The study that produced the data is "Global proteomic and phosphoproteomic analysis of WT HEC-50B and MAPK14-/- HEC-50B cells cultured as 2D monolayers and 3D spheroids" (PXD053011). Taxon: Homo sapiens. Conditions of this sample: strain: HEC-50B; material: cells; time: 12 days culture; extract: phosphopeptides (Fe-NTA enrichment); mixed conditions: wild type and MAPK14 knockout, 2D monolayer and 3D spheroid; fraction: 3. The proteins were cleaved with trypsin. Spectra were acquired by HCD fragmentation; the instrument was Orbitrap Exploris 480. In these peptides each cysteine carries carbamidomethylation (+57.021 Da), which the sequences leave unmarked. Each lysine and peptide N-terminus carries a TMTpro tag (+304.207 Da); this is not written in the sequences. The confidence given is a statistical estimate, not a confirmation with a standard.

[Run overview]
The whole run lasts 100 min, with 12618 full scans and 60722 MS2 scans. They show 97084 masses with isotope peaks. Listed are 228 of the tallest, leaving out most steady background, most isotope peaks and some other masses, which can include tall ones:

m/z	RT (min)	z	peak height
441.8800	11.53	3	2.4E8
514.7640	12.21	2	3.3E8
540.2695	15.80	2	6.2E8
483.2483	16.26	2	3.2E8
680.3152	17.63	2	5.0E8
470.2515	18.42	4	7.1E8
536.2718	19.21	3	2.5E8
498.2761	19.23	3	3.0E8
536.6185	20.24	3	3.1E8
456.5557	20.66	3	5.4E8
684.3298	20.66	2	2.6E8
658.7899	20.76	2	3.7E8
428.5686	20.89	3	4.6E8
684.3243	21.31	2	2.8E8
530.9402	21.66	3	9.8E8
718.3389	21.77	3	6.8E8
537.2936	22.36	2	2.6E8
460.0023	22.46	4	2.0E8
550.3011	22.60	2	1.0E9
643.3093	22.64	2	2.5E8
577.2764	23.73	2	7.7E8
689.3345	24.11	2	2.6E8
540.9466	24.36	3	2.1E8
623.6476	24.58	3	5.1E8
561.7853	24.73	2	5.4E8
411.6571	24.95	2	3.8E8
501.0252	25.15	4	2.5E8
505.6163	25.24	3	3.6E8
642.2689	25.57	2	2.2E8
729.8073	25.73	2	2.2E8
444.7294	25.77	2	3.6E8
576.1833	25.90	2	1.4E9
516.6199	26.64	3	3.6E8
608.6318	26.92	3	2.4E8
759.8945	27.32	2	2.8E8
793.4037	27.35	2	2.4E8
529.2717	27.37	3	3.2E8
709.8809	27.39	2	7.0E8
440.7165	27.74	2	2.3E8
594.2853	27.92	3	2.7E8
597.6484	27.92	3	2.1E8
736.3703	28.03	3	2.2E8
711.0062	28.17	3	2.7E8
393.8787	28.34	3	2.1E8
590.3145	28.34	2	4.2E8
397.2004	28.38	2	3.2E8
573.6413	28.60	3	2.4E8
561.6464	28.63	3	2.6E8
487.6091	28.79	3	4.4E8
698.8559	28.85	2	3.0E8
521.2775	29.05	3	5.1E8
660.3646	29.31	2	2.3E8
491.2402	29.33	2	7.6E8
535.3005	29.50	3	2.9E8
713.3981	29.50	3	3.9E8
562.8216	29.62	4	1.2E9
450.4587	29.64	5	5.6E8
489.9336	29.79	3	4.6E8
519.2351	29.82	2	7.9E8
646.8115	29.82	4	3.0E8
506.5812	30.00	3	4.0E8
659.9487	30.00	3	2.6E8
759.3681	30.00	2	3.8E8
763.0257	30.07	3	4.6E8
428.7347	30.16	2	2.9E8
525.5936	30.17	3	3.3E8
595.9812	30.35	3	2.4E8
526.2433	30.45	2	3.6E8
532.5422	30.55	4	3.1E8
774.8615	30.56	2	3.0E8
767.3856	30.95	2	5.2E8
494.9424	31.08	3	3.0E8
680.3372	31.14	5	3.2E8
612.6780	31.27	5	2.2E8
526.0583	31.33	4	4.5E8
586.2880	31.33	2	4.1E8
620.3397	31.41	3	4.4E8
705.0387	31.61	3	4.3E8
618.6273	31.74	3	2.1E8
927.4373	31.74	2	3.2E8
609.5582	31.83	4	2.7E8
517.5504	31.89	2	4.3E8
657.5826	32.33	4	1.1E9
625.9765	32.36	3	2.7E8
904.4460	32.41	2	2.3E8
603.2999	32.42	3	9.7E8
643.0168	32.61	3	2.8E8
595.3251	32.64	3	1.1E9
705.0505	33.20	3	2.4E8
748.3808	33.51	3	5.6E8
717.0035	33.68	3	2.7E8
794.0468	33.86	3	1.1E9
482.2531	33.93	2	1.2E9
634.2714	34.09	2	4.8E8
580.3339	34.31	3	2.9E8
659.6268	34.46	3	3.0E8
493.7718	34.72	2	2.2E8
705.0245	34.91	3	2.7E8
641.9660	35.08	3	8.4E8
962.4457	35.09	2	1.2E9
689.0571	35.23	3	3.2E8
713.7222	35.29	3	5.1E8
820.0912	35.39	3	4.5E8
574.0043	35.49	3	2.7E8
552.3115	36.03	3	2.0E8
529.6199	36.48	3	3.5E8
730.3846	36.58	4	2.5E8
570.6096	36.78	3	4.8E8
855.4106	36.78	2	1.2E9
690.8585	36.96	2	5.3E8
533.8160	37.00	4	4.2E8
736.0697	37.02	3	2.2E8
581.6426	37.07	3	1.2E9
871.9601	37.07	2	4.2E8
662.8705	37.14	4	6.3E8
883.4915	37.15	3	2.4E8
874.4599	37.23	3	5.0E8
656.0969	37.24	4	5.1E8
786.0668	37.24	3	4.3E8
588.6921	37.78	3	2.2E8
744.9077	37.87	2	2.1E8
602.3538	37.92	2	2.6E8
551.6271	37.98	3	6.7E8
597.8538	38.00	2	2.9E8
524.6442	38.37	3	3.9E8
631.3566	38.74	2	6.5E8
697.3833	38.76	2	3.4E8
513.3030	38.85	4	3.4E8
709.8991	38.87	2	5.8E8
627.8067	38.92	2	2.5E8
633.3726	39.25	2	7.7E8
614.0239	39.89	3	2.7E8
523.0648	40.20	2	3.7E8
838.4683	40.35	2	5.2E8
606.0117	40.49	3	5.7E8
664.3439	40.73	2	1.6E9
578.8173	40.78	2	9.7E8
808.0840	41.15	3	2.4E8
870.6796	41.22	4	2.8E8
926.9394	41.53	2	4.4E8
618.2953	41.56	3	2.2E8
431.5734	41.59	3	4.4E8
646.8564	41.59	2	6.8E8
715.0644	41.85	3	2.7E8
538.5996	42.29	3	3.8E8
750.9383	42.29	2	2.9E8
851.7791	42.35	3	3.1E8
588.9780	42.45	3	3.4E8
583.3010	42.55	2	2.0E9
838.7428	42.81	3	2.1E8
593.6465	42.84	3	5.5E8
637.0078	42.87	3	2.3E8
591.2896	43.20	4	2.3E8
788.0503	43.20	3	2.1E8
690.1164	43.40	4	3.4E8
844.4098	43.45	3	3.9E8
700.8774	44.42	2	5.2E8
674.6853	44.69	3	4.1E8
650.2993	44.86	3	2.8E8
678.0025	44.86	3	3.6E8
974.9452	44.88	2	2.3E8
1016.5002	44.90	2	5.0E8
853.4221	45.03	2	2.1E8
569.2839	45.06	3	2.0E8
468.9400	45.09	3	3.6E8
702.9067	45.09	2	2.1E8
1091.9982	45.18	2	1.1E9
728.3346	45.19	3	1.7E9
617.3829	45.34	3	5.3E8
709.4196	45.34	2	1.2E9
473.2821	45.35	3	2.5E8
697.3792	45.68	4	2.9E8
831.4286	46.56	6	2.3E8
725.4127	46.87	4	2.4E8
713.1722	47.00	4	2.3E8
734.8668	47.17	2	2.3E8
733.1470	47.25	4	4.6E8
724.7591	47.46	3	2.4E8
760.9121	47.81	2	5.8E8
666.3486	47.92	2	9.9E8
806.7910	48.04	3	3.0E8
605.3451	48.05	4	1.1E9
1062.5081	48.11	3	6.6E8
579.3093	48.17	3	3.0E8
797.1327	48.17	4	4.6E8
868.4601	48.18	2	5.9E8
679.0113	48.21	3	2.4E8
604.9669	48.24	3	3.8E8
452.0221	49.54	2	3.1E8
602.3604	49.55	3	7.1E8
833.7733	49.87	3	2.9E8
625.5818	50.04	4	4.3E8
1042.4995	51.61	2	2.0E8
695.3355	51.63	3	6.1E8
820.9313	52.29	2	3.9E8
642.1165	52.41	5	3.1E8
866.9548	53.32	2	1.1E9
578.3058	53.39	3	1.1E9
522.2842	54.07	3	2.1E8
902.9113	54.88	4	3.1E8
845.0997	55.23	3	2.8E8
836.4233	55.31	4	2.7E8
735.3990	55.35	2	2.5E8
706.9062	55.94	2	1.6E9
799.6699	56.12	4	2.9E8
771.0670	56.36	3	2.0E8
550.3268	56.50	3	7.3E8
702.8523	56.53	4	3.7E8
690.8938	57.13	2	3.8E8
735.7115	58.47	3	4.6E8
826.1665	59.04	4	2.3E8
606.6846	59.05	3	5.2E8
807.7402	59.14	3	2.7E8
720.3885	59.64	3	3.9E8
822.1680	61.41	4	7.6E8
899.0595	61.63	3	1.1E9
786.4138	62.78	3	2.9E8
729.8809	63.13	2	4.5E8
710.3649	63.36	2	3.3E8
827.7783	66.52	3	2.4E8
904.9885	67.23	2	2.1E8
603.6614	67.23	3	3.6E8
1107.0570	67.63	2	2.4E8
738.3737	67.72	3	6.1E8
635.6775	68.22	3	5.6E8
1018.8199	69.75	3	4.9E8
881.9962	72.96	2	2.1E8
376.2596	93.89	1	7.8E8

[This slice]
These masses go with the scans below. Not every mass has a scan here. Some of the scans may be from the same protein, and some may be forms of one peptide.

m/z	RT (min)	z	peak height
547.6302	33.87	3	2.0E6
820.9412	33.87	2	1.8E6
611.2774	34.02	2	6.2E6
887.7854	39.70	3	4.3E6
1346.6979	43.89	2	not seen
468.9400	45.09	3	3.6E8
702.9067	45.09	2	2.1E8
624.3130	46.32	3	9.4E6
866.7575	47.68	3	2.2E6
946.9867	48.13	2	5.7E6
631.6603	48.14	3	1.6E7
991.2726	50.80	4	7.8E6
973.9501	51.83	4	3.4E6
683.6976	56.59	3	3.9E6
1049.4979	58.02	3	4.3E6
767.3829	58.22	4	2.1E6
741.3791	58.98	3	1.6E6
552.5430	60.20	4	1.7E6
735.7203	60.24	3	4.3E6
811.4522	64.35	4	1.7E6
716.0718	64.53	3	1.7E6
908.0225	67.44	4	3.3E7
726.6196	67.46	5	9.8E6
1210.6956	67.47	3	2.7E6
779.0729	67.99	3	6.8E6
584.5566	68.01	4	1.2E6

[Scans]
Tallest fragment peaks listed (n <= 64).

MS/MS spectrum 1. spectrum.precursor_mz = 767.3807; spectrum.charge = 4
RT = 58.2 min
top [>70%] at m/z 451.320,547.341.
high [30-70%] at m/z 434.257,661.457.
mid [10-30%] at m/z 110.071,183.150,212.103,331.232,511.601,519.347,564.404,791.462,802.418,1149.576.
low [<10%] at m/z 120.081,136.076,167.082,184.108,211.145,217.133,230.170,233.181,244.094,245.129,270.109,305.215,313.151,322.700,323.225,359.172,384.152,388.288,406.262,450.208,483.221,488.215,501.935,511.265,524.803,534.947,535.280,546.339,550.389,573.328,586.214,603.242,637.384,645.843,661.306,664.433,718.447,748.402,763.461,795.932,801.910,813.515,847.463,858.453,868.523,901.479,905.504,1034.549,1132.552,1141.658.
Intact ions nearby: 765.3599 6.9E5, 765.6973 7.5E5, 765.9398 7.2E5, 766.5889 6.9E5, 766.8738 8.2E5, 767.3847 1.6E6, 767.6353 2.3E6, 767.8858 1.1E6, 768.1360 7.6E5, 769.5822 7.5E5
Peptide call: EIPFNEDPNPNTHSSGPST[Phospho]PLK [0.25]; or EIPFNEDPNPNTHSS[Phospho]GPSTPLK [0.20]; or EIPFNEDPNPNTHS[Phospho]SGPSTPLK [0.20]; or EIPFNEDPNPNTHSSGPS[Phospho]TPLK [0.15]
The site of the modification is ambiguous.
Peaks accounted for under the best match: b2 547.34, y1 451.32, b1 434.26, y3 661.46, y2 564.40, b4 791.46, y3(2+) 331.23, b7 1149.58, immonium H 110.07, internal PN 212.10, a2 519.35, internal IP-CO 183.15, tag ion 305.22, internal PFN 359.17, internal PFNED 603.24, internal PNTH 450.21, immonium F 120.08, internal PF-CO 217.13, internal PNPNTH 661.31, internal NE 244.09, a1 406.26, internal PN-CO 184.11, internal PF 245.13, b7-NH3 1132.55, internal IP 211.15, b6 1034.55, b5 905.50, internal PFNE 488.22, internal PNT 313.15

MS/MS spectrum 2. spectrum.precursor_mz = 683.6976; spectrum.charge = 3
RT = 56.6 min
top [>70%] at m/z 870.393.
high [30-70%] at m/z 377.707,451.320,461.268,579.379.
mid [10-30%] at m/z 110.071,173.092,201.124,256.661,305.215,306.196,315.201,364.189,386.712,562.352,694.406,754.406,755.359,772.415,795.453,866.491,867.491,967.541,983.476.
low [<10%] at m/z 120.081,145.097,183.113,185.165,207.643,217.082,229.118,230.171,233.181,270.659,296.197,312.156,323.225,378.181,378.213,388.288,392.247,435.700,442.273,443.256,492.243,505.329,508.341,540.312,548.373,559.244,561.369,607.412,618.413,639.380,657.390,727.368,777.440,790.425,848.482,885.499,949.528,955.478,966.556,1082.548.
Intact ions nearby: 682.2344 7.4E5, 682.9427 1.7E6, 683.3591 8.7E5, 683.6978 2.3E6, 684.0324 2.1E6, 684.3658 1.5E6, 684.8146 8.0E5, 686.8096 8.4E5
Peptide call: SS[Phospho]PVDLVTATDQK [0.98]
Peaks accounted for: b5 870.39, y1 451.32, y2 579.38, b2-H3PO4 461.27, y4 795.45, y3 694.41, y2-NH3 562.35, b5-H3PO4 772.42, b6 983.48, b4 755.36, tag ion 305.22, y6 967.54, internal VT 201.12, y5 866.49, internal TA 173.09, a4 727.37, internal TA-CO 145.10, b2 559.24, internal DL 229.12, y6-H2O 949.53, b6-H3PO4 885.50, internal PVD 312.16, internal VT-H2O 183.11, b1 392.25, b4-H3PO4 657.39, a6 955.48, y2-H2O 561.37, b7 1082.55, y4-H2O 777.44, internal TD 217.08, y5-H2O 848.48

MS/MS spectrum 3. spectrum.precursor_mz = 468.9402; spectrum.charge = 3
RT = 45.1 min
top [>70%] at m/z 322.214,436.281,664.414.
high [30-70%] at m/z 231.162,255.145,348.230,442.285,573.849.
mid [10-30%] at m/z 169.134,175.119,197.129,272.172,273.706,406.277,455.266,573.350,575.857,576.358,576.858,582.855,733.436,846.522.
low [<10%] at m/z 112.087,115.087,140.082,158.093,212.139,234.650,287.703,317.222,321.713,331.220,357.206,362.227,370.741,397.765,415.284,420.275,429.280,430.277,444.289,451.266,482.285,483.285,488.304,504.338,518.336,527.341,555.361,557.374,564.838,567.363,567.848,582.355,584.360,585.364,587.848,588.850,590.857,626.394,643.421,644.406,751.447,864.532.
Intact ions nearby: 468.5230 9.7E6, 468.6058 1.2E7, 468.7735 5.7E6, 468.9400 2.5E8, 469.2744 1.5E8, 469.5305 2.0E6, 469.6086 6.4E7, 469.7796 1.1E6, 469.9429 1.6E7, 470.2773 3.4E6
Peptide call: RLS[Phospho]PVPVPR [0.99]
Peaks accounted for: b3-H3PO4(2+) 322.21, y6 664.41, parent-H3PO4(3+) 436.28, y2-NH3 255.15, b1(2+) 231.16, y2 272.17, y1 175.12, internal PV-CO 169.13, y8-H3PO4 846.52, y7-H3PO4 733.44, internal PV 197.13, b5-H3PO4(2+) 420.28, b7-H3PO4(2+) 518.34, y5 567.36, immonium R-NH3 112.09, y4-NH3 451.27, y1-NH3 158.09, b2-NH3 557.37, b2(2+) 287.70, b4-H3PO4(2+) 370.74, b3-H3PO4 643.42, y4(2+) 234.65

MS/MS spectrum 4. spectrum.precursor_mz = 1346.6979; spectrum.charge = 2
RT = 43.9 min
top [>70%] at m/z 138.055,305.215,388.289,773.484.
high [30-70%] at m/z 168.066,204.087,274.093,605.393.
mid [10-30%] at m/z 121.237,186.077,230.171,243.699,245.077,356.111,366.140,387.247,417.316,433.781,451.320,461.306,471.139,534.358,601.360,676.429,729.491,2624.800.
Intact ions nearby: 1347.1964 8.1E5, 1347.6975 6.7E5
Peptide call: unassigned

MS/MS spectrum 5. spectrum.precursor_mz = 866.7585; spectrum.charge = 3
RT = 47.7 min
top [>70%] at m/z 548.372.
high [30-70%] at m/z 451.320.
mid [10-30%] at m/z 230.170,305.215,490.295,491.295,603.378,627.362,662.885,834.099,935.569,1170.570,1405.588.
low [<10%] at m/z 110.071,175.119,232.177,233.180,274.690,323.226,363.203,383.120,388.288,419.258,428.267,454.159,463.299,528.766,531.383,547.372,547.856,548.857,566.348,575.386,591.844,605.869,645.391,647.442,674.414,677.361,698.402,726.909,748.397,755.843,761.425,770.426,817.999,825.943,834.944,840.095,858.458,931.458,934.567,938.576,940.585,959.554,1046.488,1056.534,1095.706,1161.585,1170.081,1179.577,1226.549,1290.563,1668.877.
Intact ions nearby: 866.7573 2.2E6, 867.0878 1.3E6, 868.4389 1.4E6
Peptide call: WGEAS[Phospho]NDEDDPKDK [0.99]
Peaks accounted for: y1 451.32, b10-H3PO4 1405.59, tag ion 305.22, b1 491.30, parent-H3PO4(3+) 834.10, y4 1095.71, y5(2+) 605.87, internal DPK 645.39, b3 677.36, y2 566.35, b9-H3PO4 1290.56, b4 748.40, a1 463.30, b7-H3PO4 1046.49, b6-H3PO4 931.46

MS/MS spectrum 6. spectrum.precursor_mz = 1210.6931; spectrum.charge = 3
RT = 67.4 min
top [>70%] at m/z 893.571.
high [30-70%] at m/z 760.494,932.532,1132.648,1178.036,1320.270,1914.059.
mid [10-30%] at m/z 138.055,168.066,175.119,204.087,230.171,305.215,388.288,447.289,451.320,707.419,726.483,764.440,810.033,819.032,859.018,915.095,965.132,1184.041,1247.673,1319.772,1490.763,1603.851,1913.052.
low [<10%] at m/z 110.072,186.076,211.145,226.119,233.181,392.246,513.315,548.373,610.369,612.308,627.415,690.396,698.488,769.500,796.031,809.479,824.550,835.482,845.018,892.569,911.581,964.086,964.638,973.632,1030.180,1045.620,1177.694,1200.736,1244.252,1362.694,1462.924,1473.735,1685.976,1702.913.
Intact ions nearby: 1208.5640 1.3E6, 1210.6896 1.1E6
Peptide call: SKS[Phospho]PPKVPIVIQDDSLPAGPPPQIR picked at isotope +1 [0.99]
Peaks accounted for: b3-H3PO4 893.57, y9 932.53, y22(2+) iso1 1320.27, parent-H3PO4(3+) iso1 1178.04, y11 1132.65, y18 iso1 1914.06, b6-H3PO4(2+) 760.49, b7-H3PO4(2+) 810.03, y18 1913.05, y12 1247.67, y6 707.42, y22(2+) 1319.77, internal PPKV 726.48, b9-H3PO4(2+) 915.10, y14 1490.76, tag ion 305.22, b10-H3PO4(2+) iso1 965.13, b7(2+) 859.02, y15 1603.85, y7 764.44, b3-H3PO4(2+) 447.29, y1 175.12, b2 824.55, y16 1702.91, y13 1362.69, y5 610.37, b10-H3PO4(2+) 964.64, parent-H3PO4(3+) 1177.69, internal PPK 627.42, b1 392.25, y6-NH3 690.40, y8 835.48, y10 1045.62, internal PQ 226.12, b9(2+) 964.09, b6(2+) 809.48, internal PI 211.15, y14-NH3 1473.74, y4 513.32

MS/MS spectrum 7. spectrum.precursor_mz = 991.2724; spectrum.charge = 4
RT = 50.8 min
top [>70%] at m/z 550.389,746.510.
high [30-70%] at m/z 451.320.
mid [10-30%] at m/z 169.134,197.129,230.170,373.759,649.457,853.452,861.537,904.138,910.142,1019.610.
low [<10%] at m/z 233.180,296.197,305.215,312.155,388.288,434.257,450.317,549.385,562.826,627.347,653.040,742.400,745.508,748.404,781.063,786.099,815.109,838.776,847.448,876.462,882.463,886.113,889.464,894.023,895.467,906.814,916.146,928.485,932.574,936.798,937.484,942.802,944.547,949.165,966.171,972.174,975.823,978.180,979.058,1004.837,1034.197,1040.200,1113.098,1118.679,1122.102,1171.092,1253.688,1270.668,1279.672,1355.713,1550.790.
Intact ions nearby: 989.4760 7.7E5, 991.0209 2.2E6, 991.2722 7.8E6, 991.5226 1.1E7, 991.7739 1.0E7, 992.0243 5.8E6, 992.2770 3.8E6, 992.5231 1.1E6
Peptide call: EKEEETKTS[Phospho]NGDLSDSTVSADPVVK [0.90]; or EKEEETKT[Phospho]SNGDLSDSTVSADPVVK [0.05]
The site of the modification is ambiguous.
Peaks accounted for under the best match: y4 746.51, y2 550.39, y1 451.32, internal PV-CO 169.13, y3 649.46, y5 861.54, y7 1019.61, internal PV 197.13, y4(2+) 373.76, y6 932.57, b7(2+) 894.02, tag ion 305.22, b15(3+) 886.11, b12(3+) 781.06, b12-H3PO4(2+) 1122.10, internal DPV 312.16, b5(2+) 627.35, b15-H3PO4(2+) 1279.67, b9-H3PO4(2+) 979.06, b1 434.26, b5 1253.69, b8(2+) 944.55, b4(2+) 562.83, y8 1118.68, b12(2+) 1171.09, internal PVV 296.20

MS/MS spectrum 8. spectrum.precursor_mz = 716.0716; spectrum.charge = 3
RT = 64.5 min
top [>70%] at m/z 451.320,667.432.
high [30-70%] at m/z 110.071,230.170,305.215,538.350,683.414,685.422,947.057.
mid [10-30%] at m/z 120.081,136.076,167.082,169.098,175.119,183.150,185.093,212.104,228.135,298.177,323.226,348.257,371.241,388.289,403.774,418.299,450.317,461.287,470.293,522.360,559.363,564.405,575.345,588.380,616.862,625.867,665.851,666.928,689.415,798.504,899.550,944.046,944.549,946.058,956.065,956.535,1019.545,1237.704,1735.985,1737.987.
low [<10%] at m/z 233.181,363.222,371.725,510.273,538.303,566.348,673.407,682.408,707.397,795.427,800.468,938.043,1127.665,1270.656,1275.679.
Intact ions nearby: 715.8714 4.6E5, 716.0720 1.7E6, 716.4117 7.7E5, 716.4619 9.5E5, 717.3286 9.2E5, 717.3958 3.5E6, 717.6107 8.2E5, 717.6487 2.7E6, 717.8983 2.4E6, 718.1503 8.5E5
Peptide call: KS[Phospho]DVETIFSK [0.99]
Peaks accounted for: y1 451.32, parent-H3PO4(3+) 683.41, y2 538.35, y3 685.42, tag ion 305.22, immonium F 120.08, b3-H3PO4(2+) 461.29, b5-H3PO4(2+) 575.35, y5 899.55, b6-H3PO4(2+) 625.87, y4 798.50, b6-H2O(2+) 665.85, b2-H3PO4(2+) 403.77, b3 1019.55, b3(2+) 510.27, b7-H3PO4(2+) 682.41, y7 1127.67

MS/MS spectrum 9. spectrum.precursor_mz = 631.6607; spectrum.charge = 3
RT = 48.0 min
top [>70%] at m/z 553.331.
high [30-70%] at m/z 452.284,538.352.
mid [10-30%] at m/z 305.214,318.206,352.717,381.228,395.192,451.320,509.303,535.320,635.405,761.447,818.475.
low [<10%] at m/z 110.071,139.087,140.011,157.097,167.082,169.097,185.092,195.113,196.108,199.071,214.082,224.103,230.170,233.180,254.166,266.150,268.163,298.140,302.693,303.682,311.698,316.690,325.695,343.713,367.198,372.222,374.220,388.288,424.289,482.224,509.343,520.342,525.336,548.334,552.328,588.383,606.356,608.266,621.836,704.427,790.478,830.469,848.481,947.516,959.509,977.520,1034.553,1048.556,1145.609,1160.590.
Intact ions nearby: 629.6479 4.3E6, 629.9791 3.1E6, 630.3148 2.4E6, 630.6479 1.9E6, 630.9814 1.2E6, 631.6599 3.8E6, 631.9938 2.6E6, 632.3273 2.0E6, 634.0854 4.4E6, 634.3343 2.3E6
Peptide call: FTPPAESGS[Phospho]PSK [0.99]
Peaks accounted for: b2 553.33, y2 538.35, b1 452.28, y1 451.32, b2-H2O 535.32, y3 635.41, y4-H3PO4(2+) 352.72, y3(2+) 318.21, y5-H3PO4(2+) 381.23, y5-H3PO4 761.45, tag ion 305.21, b5 818.48, internal PPAE 395.19, y6-H3PO4 848.48, a2 525.34, a1 424.29, b6 947.52, y4-H3PO4 704.43, internal PPA 266.15, internal PS 185.09, y2-H2O 520.34, internal PS-H2O 167.08, y10-H3PO4(2+) 621.84, a5 790.48, internal TPPA 367.20, internal PAE 298.14, y9-H3PO4 1145.61, y7-H3PO4 977.52, y8-H3PO4 1048.56, internal PS-CO 157.10, b7 1034.55, internal PP 195.11, internal PA 169.10, internal PPAES 482.22, b9-H3PO4 1160.59

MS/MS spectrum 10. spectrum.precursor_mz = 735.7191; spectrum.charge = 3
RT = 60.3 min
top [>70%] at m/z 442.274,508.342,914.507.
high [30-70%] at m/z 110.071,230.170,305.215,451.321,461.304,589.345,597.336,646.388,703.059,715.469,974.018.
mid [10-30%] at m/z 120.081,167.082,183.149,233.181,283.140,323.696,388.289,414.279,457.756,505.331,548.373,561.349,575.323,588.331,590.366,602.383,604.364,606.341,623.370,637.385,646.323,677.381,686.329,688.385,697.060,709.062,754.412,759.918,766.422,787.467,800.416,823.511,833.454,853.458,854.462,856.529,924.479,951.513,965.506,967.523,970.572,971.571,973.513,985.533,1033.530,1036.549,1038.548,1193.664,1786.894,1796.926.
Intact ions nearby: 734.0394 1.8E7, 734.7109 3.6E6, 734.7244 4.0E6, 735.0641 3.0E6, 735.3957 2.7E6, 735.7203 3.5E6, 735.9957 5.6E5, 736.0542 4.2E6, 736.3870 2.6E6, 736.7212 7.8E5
Peptide call: HFPLDLRTS[Phospho]MDGK [0.80]; or HFPLDLRT[Phospho]SMDGK [0.20]
The site of the modification is ambiguous.
Peaks accounted for under the best match: y2 508.34, b1 442.27, b5 914.51, b2 589.35, immonium H 110.07, y1 451.32, y8-H3PO4(2+) 597.34, parent-H3PO4(3+) 703.06, tag ion 305.22, a1 414.28, y3-NH3 606.34, a2 561.35, b11-H3PO4(2+) 800.42, y6-H3PO4 924.48, immonium F 120.08, b9-H3PO4(2+) 677.38, y4 754.41, y8(2+) 646.32, b5(2+) 457.76, y3 623.37, y12-H3PO4(2+) 833.45, y11-H3PO4(2+) 759.92, y8-H3PO4 1193.66

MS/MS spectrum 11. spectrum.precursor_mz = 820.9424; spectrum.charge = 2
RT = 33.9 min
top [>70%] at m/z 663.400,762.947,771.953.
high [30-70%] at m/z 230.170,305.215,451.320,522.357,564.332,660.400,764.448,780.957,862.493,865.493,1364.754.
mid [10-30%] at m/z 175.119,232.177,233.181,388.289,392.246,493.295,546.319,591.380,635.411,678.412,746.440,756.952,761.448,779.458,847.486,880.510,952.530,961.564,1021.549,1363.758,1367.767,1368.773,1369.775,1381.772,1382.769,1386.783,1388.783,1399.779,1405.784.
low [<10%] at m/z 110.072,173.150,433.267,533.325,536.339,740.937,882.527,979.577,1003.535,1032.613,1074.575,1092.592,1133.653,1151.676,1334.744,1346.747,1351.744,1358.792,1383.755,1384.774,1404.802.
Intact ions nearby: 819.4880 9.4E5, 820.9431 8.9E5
Peptide call: STAVTTSS[Phospho]AK [0.99]
Peaks accounted for: parent-H3PO4(2+) 771.95, b4 663.40, b3 564.33, y1 451.32, y2 522.36, tag ion 305.22, b5 764.45, b6 865.49, b1 392.25, y4-H3PO4 678.41, b8-H3PO4 1021.55, b6-H2O 847.49, b2 493.30, y3-H3PO4 591.38, y6-H3PO4 880.51, b5-H2O 746.44, b7 952.53, b3-H2O 546.32, y5-H3PO4 779.46, a3 536.34, y7-H3PO4 979.58, b9-H3PO4 1092.59

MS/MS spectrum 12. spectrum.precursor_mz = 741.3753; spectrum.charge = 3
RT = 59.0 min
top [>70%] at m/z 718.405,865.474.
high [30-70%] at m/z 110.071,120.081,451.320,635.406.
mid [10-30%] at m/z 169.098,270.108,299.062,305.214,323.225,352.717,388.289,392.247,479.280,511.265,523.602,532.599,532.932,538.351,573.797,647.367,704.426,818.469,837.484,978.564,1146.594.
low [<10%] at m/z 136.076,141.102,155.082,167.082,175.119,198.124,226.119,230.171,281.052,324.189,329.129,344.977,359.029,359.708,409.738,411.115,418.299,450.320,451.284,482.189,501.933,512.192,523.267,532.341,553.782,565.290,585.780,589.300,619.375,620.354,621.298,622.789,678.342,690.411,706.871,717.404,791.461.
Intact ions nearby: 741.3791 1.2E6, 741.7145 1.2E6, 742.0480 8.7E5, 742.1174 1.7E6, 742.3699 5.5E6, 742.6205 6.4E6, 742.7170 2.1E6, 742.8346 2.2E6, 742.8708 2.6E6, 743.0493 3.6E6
Peptide call: SSPAAFLPACNS[Phospho]PSK [0.99]
Peaks accounted for: b5 718.41, b6 865.47, immonium F 120.08, y3 635.41, y1 451.32, b4 647.37, b7 978.56, y8-H3PO4(2+) 573.80, y2 538.35, tag ion 305.21, b2 479.28, y4-H3PO4(2+) 352.72, y4-H3PO4 704.43, a6 837.48, y5-H3PO4 818.47, y8-H3PO4 1146.59, internal PA 169.10, b1 392.25, a5 690.41, internal PAC 329.13, y8(2+) 622.79, a4 619.38, a2 451.28, internal PA-CO 141.10, y5-H3PO4(2+) 409.74

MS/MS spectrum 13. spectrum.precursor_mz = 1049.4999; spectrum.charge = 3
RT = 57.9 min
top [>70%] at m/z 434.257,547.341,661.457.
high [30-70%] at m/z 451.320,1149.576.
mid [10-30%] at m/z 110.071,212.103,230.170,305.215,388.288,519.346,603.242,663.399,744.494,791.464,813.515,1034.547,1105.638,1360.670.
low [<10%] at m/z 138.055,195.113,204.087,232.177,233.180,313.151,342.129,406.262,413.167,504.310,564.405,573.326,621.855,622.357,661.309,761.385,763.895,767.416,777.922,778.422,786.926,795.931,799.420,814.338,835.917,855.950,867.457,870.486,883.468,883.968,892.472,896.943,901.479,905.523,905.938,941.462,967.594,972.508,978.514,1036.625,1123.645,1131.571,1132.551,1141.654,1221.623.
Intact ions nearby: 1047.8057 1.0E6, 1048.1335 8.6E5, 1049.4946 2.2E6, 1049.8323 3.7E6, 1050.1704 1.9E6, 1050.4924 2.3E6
Peptide call: EIPFNEDPNPNTHSSGPS[Phospho]T[Phospho]PLK [0.30]; or EIPFNEDPNPNTHSS[Phospho]GPST[Phospho]PLK [0.30]; or EIPFNEDPNPNTHS[Phospho]SGPST[Phospho]PLK [0.25]; or EIPFNEDPNPNT[Phospho]HSSGPST[Phospho]PLK [0.05]
The site of the modification is ambiguous.
Peaks accounted for under the best match: y3 661.46, b2 547.34, b1 434.26, b7 1149.58, y1 451.32, immonium H 110.07, a2 519.35, tag ion 305.22, internal PFNED 603.24, b9 1360.67, y4-H3PO4 744.49, internal PN 212.10, b4 791.46, b6 1034.55, internal PNPNTH 661.31, y2 564.41, a1 406.26, internal EDP 342.13, b7-H2O 1131.57, internal PNT 313.15, b7-NH3 1132.55

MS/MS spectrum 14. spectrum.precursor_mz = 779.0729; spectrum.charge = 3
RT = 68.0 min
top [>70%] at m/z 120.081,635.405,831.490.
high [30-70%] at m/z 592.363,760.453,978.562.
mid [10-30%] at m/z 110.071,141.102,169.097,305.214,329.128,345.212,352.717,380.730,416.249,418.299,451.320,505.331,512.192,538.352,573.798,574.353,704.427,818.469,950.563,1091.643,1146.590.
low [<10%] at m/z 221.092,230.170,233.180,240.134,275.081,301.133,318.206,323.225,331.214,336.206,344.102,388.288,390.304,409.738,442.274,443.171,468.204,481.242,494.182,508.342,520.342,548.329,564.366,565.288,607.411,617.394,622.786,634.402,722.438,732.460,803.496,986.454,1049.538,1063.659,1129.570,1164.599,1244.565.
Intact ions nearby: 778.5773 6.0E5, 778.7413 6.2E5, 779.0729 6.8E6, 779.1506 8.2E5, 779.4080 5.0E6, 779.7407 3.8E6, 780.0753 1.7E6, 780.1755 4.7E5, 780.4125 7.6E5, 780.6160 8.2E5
Compared with scan 12, the neutral mass is about 113.09 Da heavier. Shared peaks include that scan's y1, y2, y3 and y8(2+). Shifted by that mass: that scan's b1 to 505.33 (b2 here), b2 to 592.36 (b3 here), b4 to 760.45 (b5 here), b5 to 831.49 (b6 here), b6 to 978.56 (b7 here).
Peptide call: LSSPAAFLPACNS[Phospho]PSK [0.99]
Peaks accounted for: b6 831.49, immonium F 120.08, y3 635.41, b7 978.56, b3 592.36, b5 760.45, y1 451.32, b3-H2O 574.35, y4-H3PO4 704.43, y8-H3PO4 1146.59, b1 418.30, b8 1091.64, y2 538.35, b2 505.33, y5-H3PO4 818.47, internal PA 169.10, a7 950.56, y4-H3PO4(2+) 352.72, y8-H3PO4(2+) 573.80, internal PAC 329.13, tag ion 305.21, internal PA-CO 141.10, a6 803.50, y8(2+) 622.79, a5 732.46, internal CN 275.08, internal PACN 443.17, y5-H3PO4(2+) 409.74, a1 390.30, y3(2+) 318.21, a3 564.37, y7-H3PO4 1049.54, y8 1244.57, y2-H2O 520.34, y3-H2O 617.39, internal PAA 240.13

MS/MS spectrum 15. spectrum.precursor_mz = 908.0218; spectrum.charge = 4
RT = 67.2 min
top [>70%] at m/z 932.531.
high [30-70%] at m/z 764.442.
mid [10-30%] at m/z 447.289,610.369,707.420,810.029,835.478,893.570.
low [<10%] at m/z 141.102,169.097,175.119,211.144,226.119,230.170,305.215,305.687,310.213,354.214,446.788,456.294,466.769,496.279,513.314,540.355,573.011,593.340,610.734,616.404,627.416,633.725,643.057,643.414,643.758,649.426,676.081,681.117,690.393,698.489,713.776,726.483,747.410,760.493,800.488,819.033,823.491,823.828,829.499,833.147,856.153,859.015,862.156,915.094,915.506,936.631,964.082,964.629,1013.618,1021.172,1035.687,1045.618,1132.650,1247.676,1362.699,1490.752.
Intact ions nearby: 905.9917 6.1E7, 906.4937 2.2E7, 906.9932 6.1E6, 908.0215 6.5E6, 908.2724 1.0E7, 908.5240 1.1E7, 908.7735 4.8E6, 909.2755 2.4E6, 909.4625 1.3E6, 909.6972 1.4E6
Peptide call: SKS[Phospho]PPKVPIVIQDDSLPAGPPPQIR [0.85]; or S[Phospho]KSPPKVPIVIQDDSLPAGPPPQIR [0.10]
The site of the modification is ambiguous.
Peaks accounted for under the best match: y9 932.53, y7 764.44, b3-H3PO4(2+) 447.29, y6 707.42, b3-H3PO4 893.57, y8 835.48, y5 610.37, b7-H3PO4(2+) 810.03, y9(2+) 466.77, b10(3+) 676.08, internal PA-CO 141.10, b9(3+) 643.06, b7(2+) 859.02, internal PPKV 726.48, y11 1132.65, b11(3+) 713.78, internal PA 169.10, internal PQ 226.12, b7(3+) 573.01, y6(2+) 354.21, b10-H3PO4(2+) 964.63, b14(3+) 833.15, y4 513.31, y13 1362.70, y9-NH3 915.51, b3(2+) 496.28, y6-NH3 690.39, y12 1247.68, b9-H3PO4(2+) 915.09, internal PPK 627.42, y10 1045.62, b6-H3PO4(2+) 760.49, y1 175.12, y14 1490.75, internal VPI 310.21, tag ion 305.22, y7-NH3 747.41, b11-H3PO4(2+) 1021.17, b10(2+) 1013.62, b9(2+) 964.08, y5(2+) 305.69, b15(3+) 862.16, internal PI 211.14

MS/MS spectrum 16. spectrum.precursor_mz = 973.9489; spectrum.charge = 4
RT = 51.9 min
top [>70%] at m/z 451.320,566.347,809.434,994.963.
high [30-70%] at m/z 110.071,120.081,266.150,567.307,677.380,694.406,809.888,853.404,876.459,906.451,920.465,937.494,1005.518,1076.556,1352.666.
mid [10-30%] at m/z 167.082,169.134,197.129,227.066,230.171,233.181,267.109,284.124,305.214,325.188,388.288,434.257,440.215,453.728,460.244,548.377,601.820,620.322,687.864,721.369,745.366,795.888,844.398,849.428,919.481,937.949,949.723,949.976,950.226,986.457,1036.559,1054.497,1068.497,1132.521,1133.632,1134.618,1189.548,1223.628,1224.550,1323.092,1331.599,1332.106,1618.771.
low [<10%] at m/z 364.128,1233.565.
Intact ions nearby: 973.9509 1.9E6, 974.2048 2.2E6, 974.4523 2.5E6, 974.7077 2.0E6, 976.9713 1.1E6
Peptide call: EGETQGVAFEHESPADFQNSQS[Phospho]PVQDQDK [0.95]
Peaks accounted for: y4 809.43, y1 451.32, b16(2+) 994.96, y2 566.35, b13(2+) 853.40, y5 937.49, y3 694.41, b12(2+) 809.89, b6 906.45, y5-NH3 920.47, b10 1352.67, b7 1005.52, immonium F 120.08, b8 1076.56, immonium H 110.07, y7(2+) 567.31, y3-NH3 677.38, b17(2+) 1068.50, internal PV-CO 169.13, b11(2+) 745.37, b3 620.32, b19(2+) 1189.55, b5 849.43, b18(2+) 1132.52, b22-H3PO4(2+) iso1 1332.11, tag ion 305.21, y5-H2O(2+) 460.24, b9 1223.63, b1 434.26, b4 721.37, y6 1036.56, y5-H2O 919.48, b16-NH3(2+) 986.46, b20-NH3(2+) 1224.55, b13-H2O(2+) 844.40, internal PV 197.13, b12 1618.77, internal PVQ 325.19, internal EH 267.11, internal PVQD 440.22, y8-H3PO4(2+) 601.82, b22-H3PO4(2+) 1331.60, internal PAD 284.12, internal S[Phospho]PV 364.13

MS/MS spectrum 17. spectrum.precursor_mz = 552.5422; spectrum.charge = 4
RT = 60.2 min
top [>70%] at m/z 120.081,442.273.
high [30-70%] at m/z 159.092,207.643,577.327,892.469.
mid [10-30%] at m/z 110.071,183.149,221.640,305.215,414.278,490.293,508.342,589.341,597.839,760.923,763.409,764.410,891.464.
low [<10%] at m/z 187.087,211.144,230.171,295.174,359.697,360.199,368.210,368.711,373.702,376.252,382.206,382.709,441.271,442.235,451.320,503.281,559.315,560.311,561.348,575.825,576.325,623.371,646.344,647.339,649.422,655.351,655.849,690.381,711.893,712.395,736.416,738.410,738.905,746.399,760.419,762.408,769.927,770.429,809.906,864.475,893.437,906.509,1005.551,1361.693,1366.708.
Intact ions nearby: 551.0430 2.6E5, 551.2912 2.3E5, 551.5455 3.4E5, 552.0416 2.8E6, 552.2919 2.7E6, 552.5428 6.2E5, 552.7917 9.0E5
Peptide call: HFPLDLRTS[Phospho]MDGK picked at isotope +2 [0.25]; or HFPLDLRT[Phospho]SMDGK picked at isotope +2 [0.15]
The site of the modification is ambiguous.
Peaks accounted for under the best match: immonium F 120.08, b1 442.27, a1 414.28, b1(2+) 221.64, b2 589.34, tag ion 305.22, y2 508.34, immonium H 110.07, a2 561.35, y1 451.32, y3 623.37, b2(2+) 295.17

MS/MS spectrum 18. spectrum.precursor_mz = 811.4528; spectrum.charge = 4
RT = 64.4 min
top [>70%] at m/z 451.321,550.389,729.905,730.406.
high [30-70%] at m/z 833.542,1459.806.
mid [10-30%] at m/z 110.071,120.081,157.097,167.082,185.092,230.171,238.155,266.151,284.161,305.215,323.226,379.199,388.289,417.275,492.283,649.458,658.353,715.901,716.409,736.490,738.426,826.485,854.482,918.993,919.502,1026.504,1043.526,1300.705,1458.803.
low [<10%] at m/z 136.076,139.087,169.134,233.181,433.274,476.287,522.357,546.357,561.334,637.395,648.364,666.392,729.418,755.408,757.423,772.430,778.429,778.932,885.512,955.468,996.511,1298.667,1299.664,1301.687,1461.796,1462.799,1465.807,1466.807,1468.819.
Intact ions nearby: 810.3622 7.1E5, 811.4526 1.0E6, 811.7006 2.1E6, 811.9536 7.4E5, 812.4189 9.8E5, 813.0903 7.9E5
Peptide call: QQSFCAKPPPSPLS[Phospho]PVPSVVK [0.75]; or QQSFCAKPPPS[Phospho]PLSPVPSVVK [0.20]
The site of the modification is ambiguous.
Peaks accounted for under the best match: y1 451.32, b7(2+) iso1 730.41, b7(2+) 729.91, y2 550.39, y5 833.54, b7 iso1 1459.81, y4 736.49, y5(2+) 417.28, internal PS 185.09, tag ion 305.22, y3 649.46, b7 1458.80, internal PS-H2O 167.08, internal VPS 284.16, b11(2+) iso1 919.50, internal VPS-H2O 266.15, b6 1026.50, internal PPSPL 492.28, internal PPPS 379.20, immonium F 120.08, b11(2+) 918.99, internal PS-CO 157.10, b1 433.27, b8(2+) iso1 778.93, b2 561.33, b3 648.36, b8(2+) 778.43, b5 955.47

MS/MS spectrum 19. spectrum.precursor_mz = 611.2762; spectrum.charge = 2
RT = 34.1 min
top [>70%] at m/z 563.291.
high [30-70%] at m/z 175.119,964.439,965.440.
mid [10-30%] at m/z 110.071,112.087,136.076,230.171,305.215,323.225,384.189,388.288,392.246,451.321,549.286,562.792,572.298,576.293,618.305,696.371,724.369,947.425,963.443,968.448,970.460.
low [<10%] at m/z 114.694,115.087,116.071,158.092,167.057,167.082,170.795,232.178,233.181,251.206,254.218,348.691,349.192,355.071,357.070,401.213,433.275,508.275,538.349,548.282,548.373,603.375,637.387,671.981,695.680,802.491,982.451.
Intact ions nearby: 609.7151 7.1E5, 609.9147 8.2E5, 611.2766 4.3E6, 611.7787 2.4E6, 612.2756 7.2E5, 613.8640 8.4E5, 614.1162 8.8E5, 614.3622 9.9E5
Peptide call: unknown

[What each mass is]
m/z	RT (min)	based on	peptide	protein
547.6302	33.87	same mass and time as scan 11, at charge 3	STAVTTSS[Phospho]AK	RALY
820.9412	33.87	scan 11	STAVTTSS[Phospho]AK	RALY
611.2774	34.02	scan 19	unassigned	-
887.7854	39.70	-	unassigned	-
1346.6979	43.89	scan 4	unassigned	-
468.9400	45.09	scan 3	RLS[Phospho]PVPVPR	RALY
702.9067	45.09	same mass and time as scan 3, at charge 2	RLS[Phospho]PVPVPR	RALY
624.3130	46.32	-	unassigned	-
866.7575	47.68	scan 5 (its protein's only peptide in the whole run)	WGEAS[Phospho]NDEDDPKDK	SNAPC4 (rests on one peptide)
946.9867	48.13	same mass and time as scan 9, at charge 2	FTPPAESGS[Phospho]PSK	RAPH1
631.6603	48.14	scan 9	FTPPAESGS[Phospho]PSK	RAPH1
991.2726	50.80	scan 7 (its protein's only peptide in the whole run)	EKEEETKTS[Phospho]NGDLSDSTVSADPVVK (site uncertain)	WASHC4 (rests on one peptide)
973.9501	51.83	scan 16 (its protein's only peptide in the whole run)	EGETQGVAFEHESPADFQNSQS[Phospho]PVQDQDK	RBM6 (rests on one peptide)
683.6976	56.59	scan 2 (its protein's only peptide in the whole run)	SS[Phospho]PVDLVTATDQK	IMPA1 (rests on one peptide)
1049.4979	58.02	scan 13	EIPFNEDPNPNTHSSGPS[Phospho]T[Phospho]PLK (site uncertain)	C2CD5
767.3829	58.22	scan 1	EIPFNEDPNPNTHSSGPST[Phospho]PLK (only a guess)	C2CD5, if the peptide is right
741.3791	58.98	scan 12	SSPAAFLPACNS[Phospho]PSK	C2CD5
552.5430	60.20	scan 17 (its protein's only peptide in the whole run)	HFPLDLRTS[Phospho]MDGK picked at isotope +2 (only a guess)	AMPD2, if the peptide is right (rests on one peptide)
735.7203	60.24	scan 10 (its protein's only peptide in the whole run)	HFPLDLRTS[Phospho]MDGK (site uncertain)	AMPD2 (rests on one peptide)
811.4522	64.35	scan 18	QQSFCAKPPPSPLS[Phospho]PVPSVVK (site uncertain)	RAPH1
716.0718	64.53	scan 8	KS[Phospho]DVETIFSK	RALY
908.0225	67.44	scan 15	SKS[Phospho]PPKVPIVIQDDSLPAGPPPQIR (site uncertain)	SZRD1
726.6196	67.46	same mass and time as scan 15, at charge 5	SKS[Phospho]PPKVPIVIQDDSLPAGPPPQIR (site uncertain)	SZRD1
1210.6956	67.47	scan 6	SKS[Phospho]PPKVPIVIQDDSLPAGPPPQIR picked at isotope +1	SZRD1
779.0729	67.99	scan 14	LSSPAAFLPACNS[Phospho]PSK	C2CD5
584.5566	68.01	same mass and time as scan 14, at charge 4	LSSPAAFLPACNS[Phospho]PSK	C2CD5

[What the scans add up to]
- Scans 3, 8 and 11: 3 peptides of RNA-binding protein Raly (RALY, Q9UKM9). These scans cover residues 35-44, 133-141 and 170-179 of its 306 residues.
- Scans 9 and 18: 2 peptides of Ras-associated and pleckstrin homology domains-containing protein 1 (RAPH1, Q70E73). These scans cover residues 843-863 and 1004-1015 of its 1250 residues.
- Scans 12, 13 and 14: 3 peptides of C2 domain-containing protein 5 (C2CD5, Q86YS7). These scans cover residues 248-263 and 267-288 of its 1000 residues. Scan 1 may belong here too.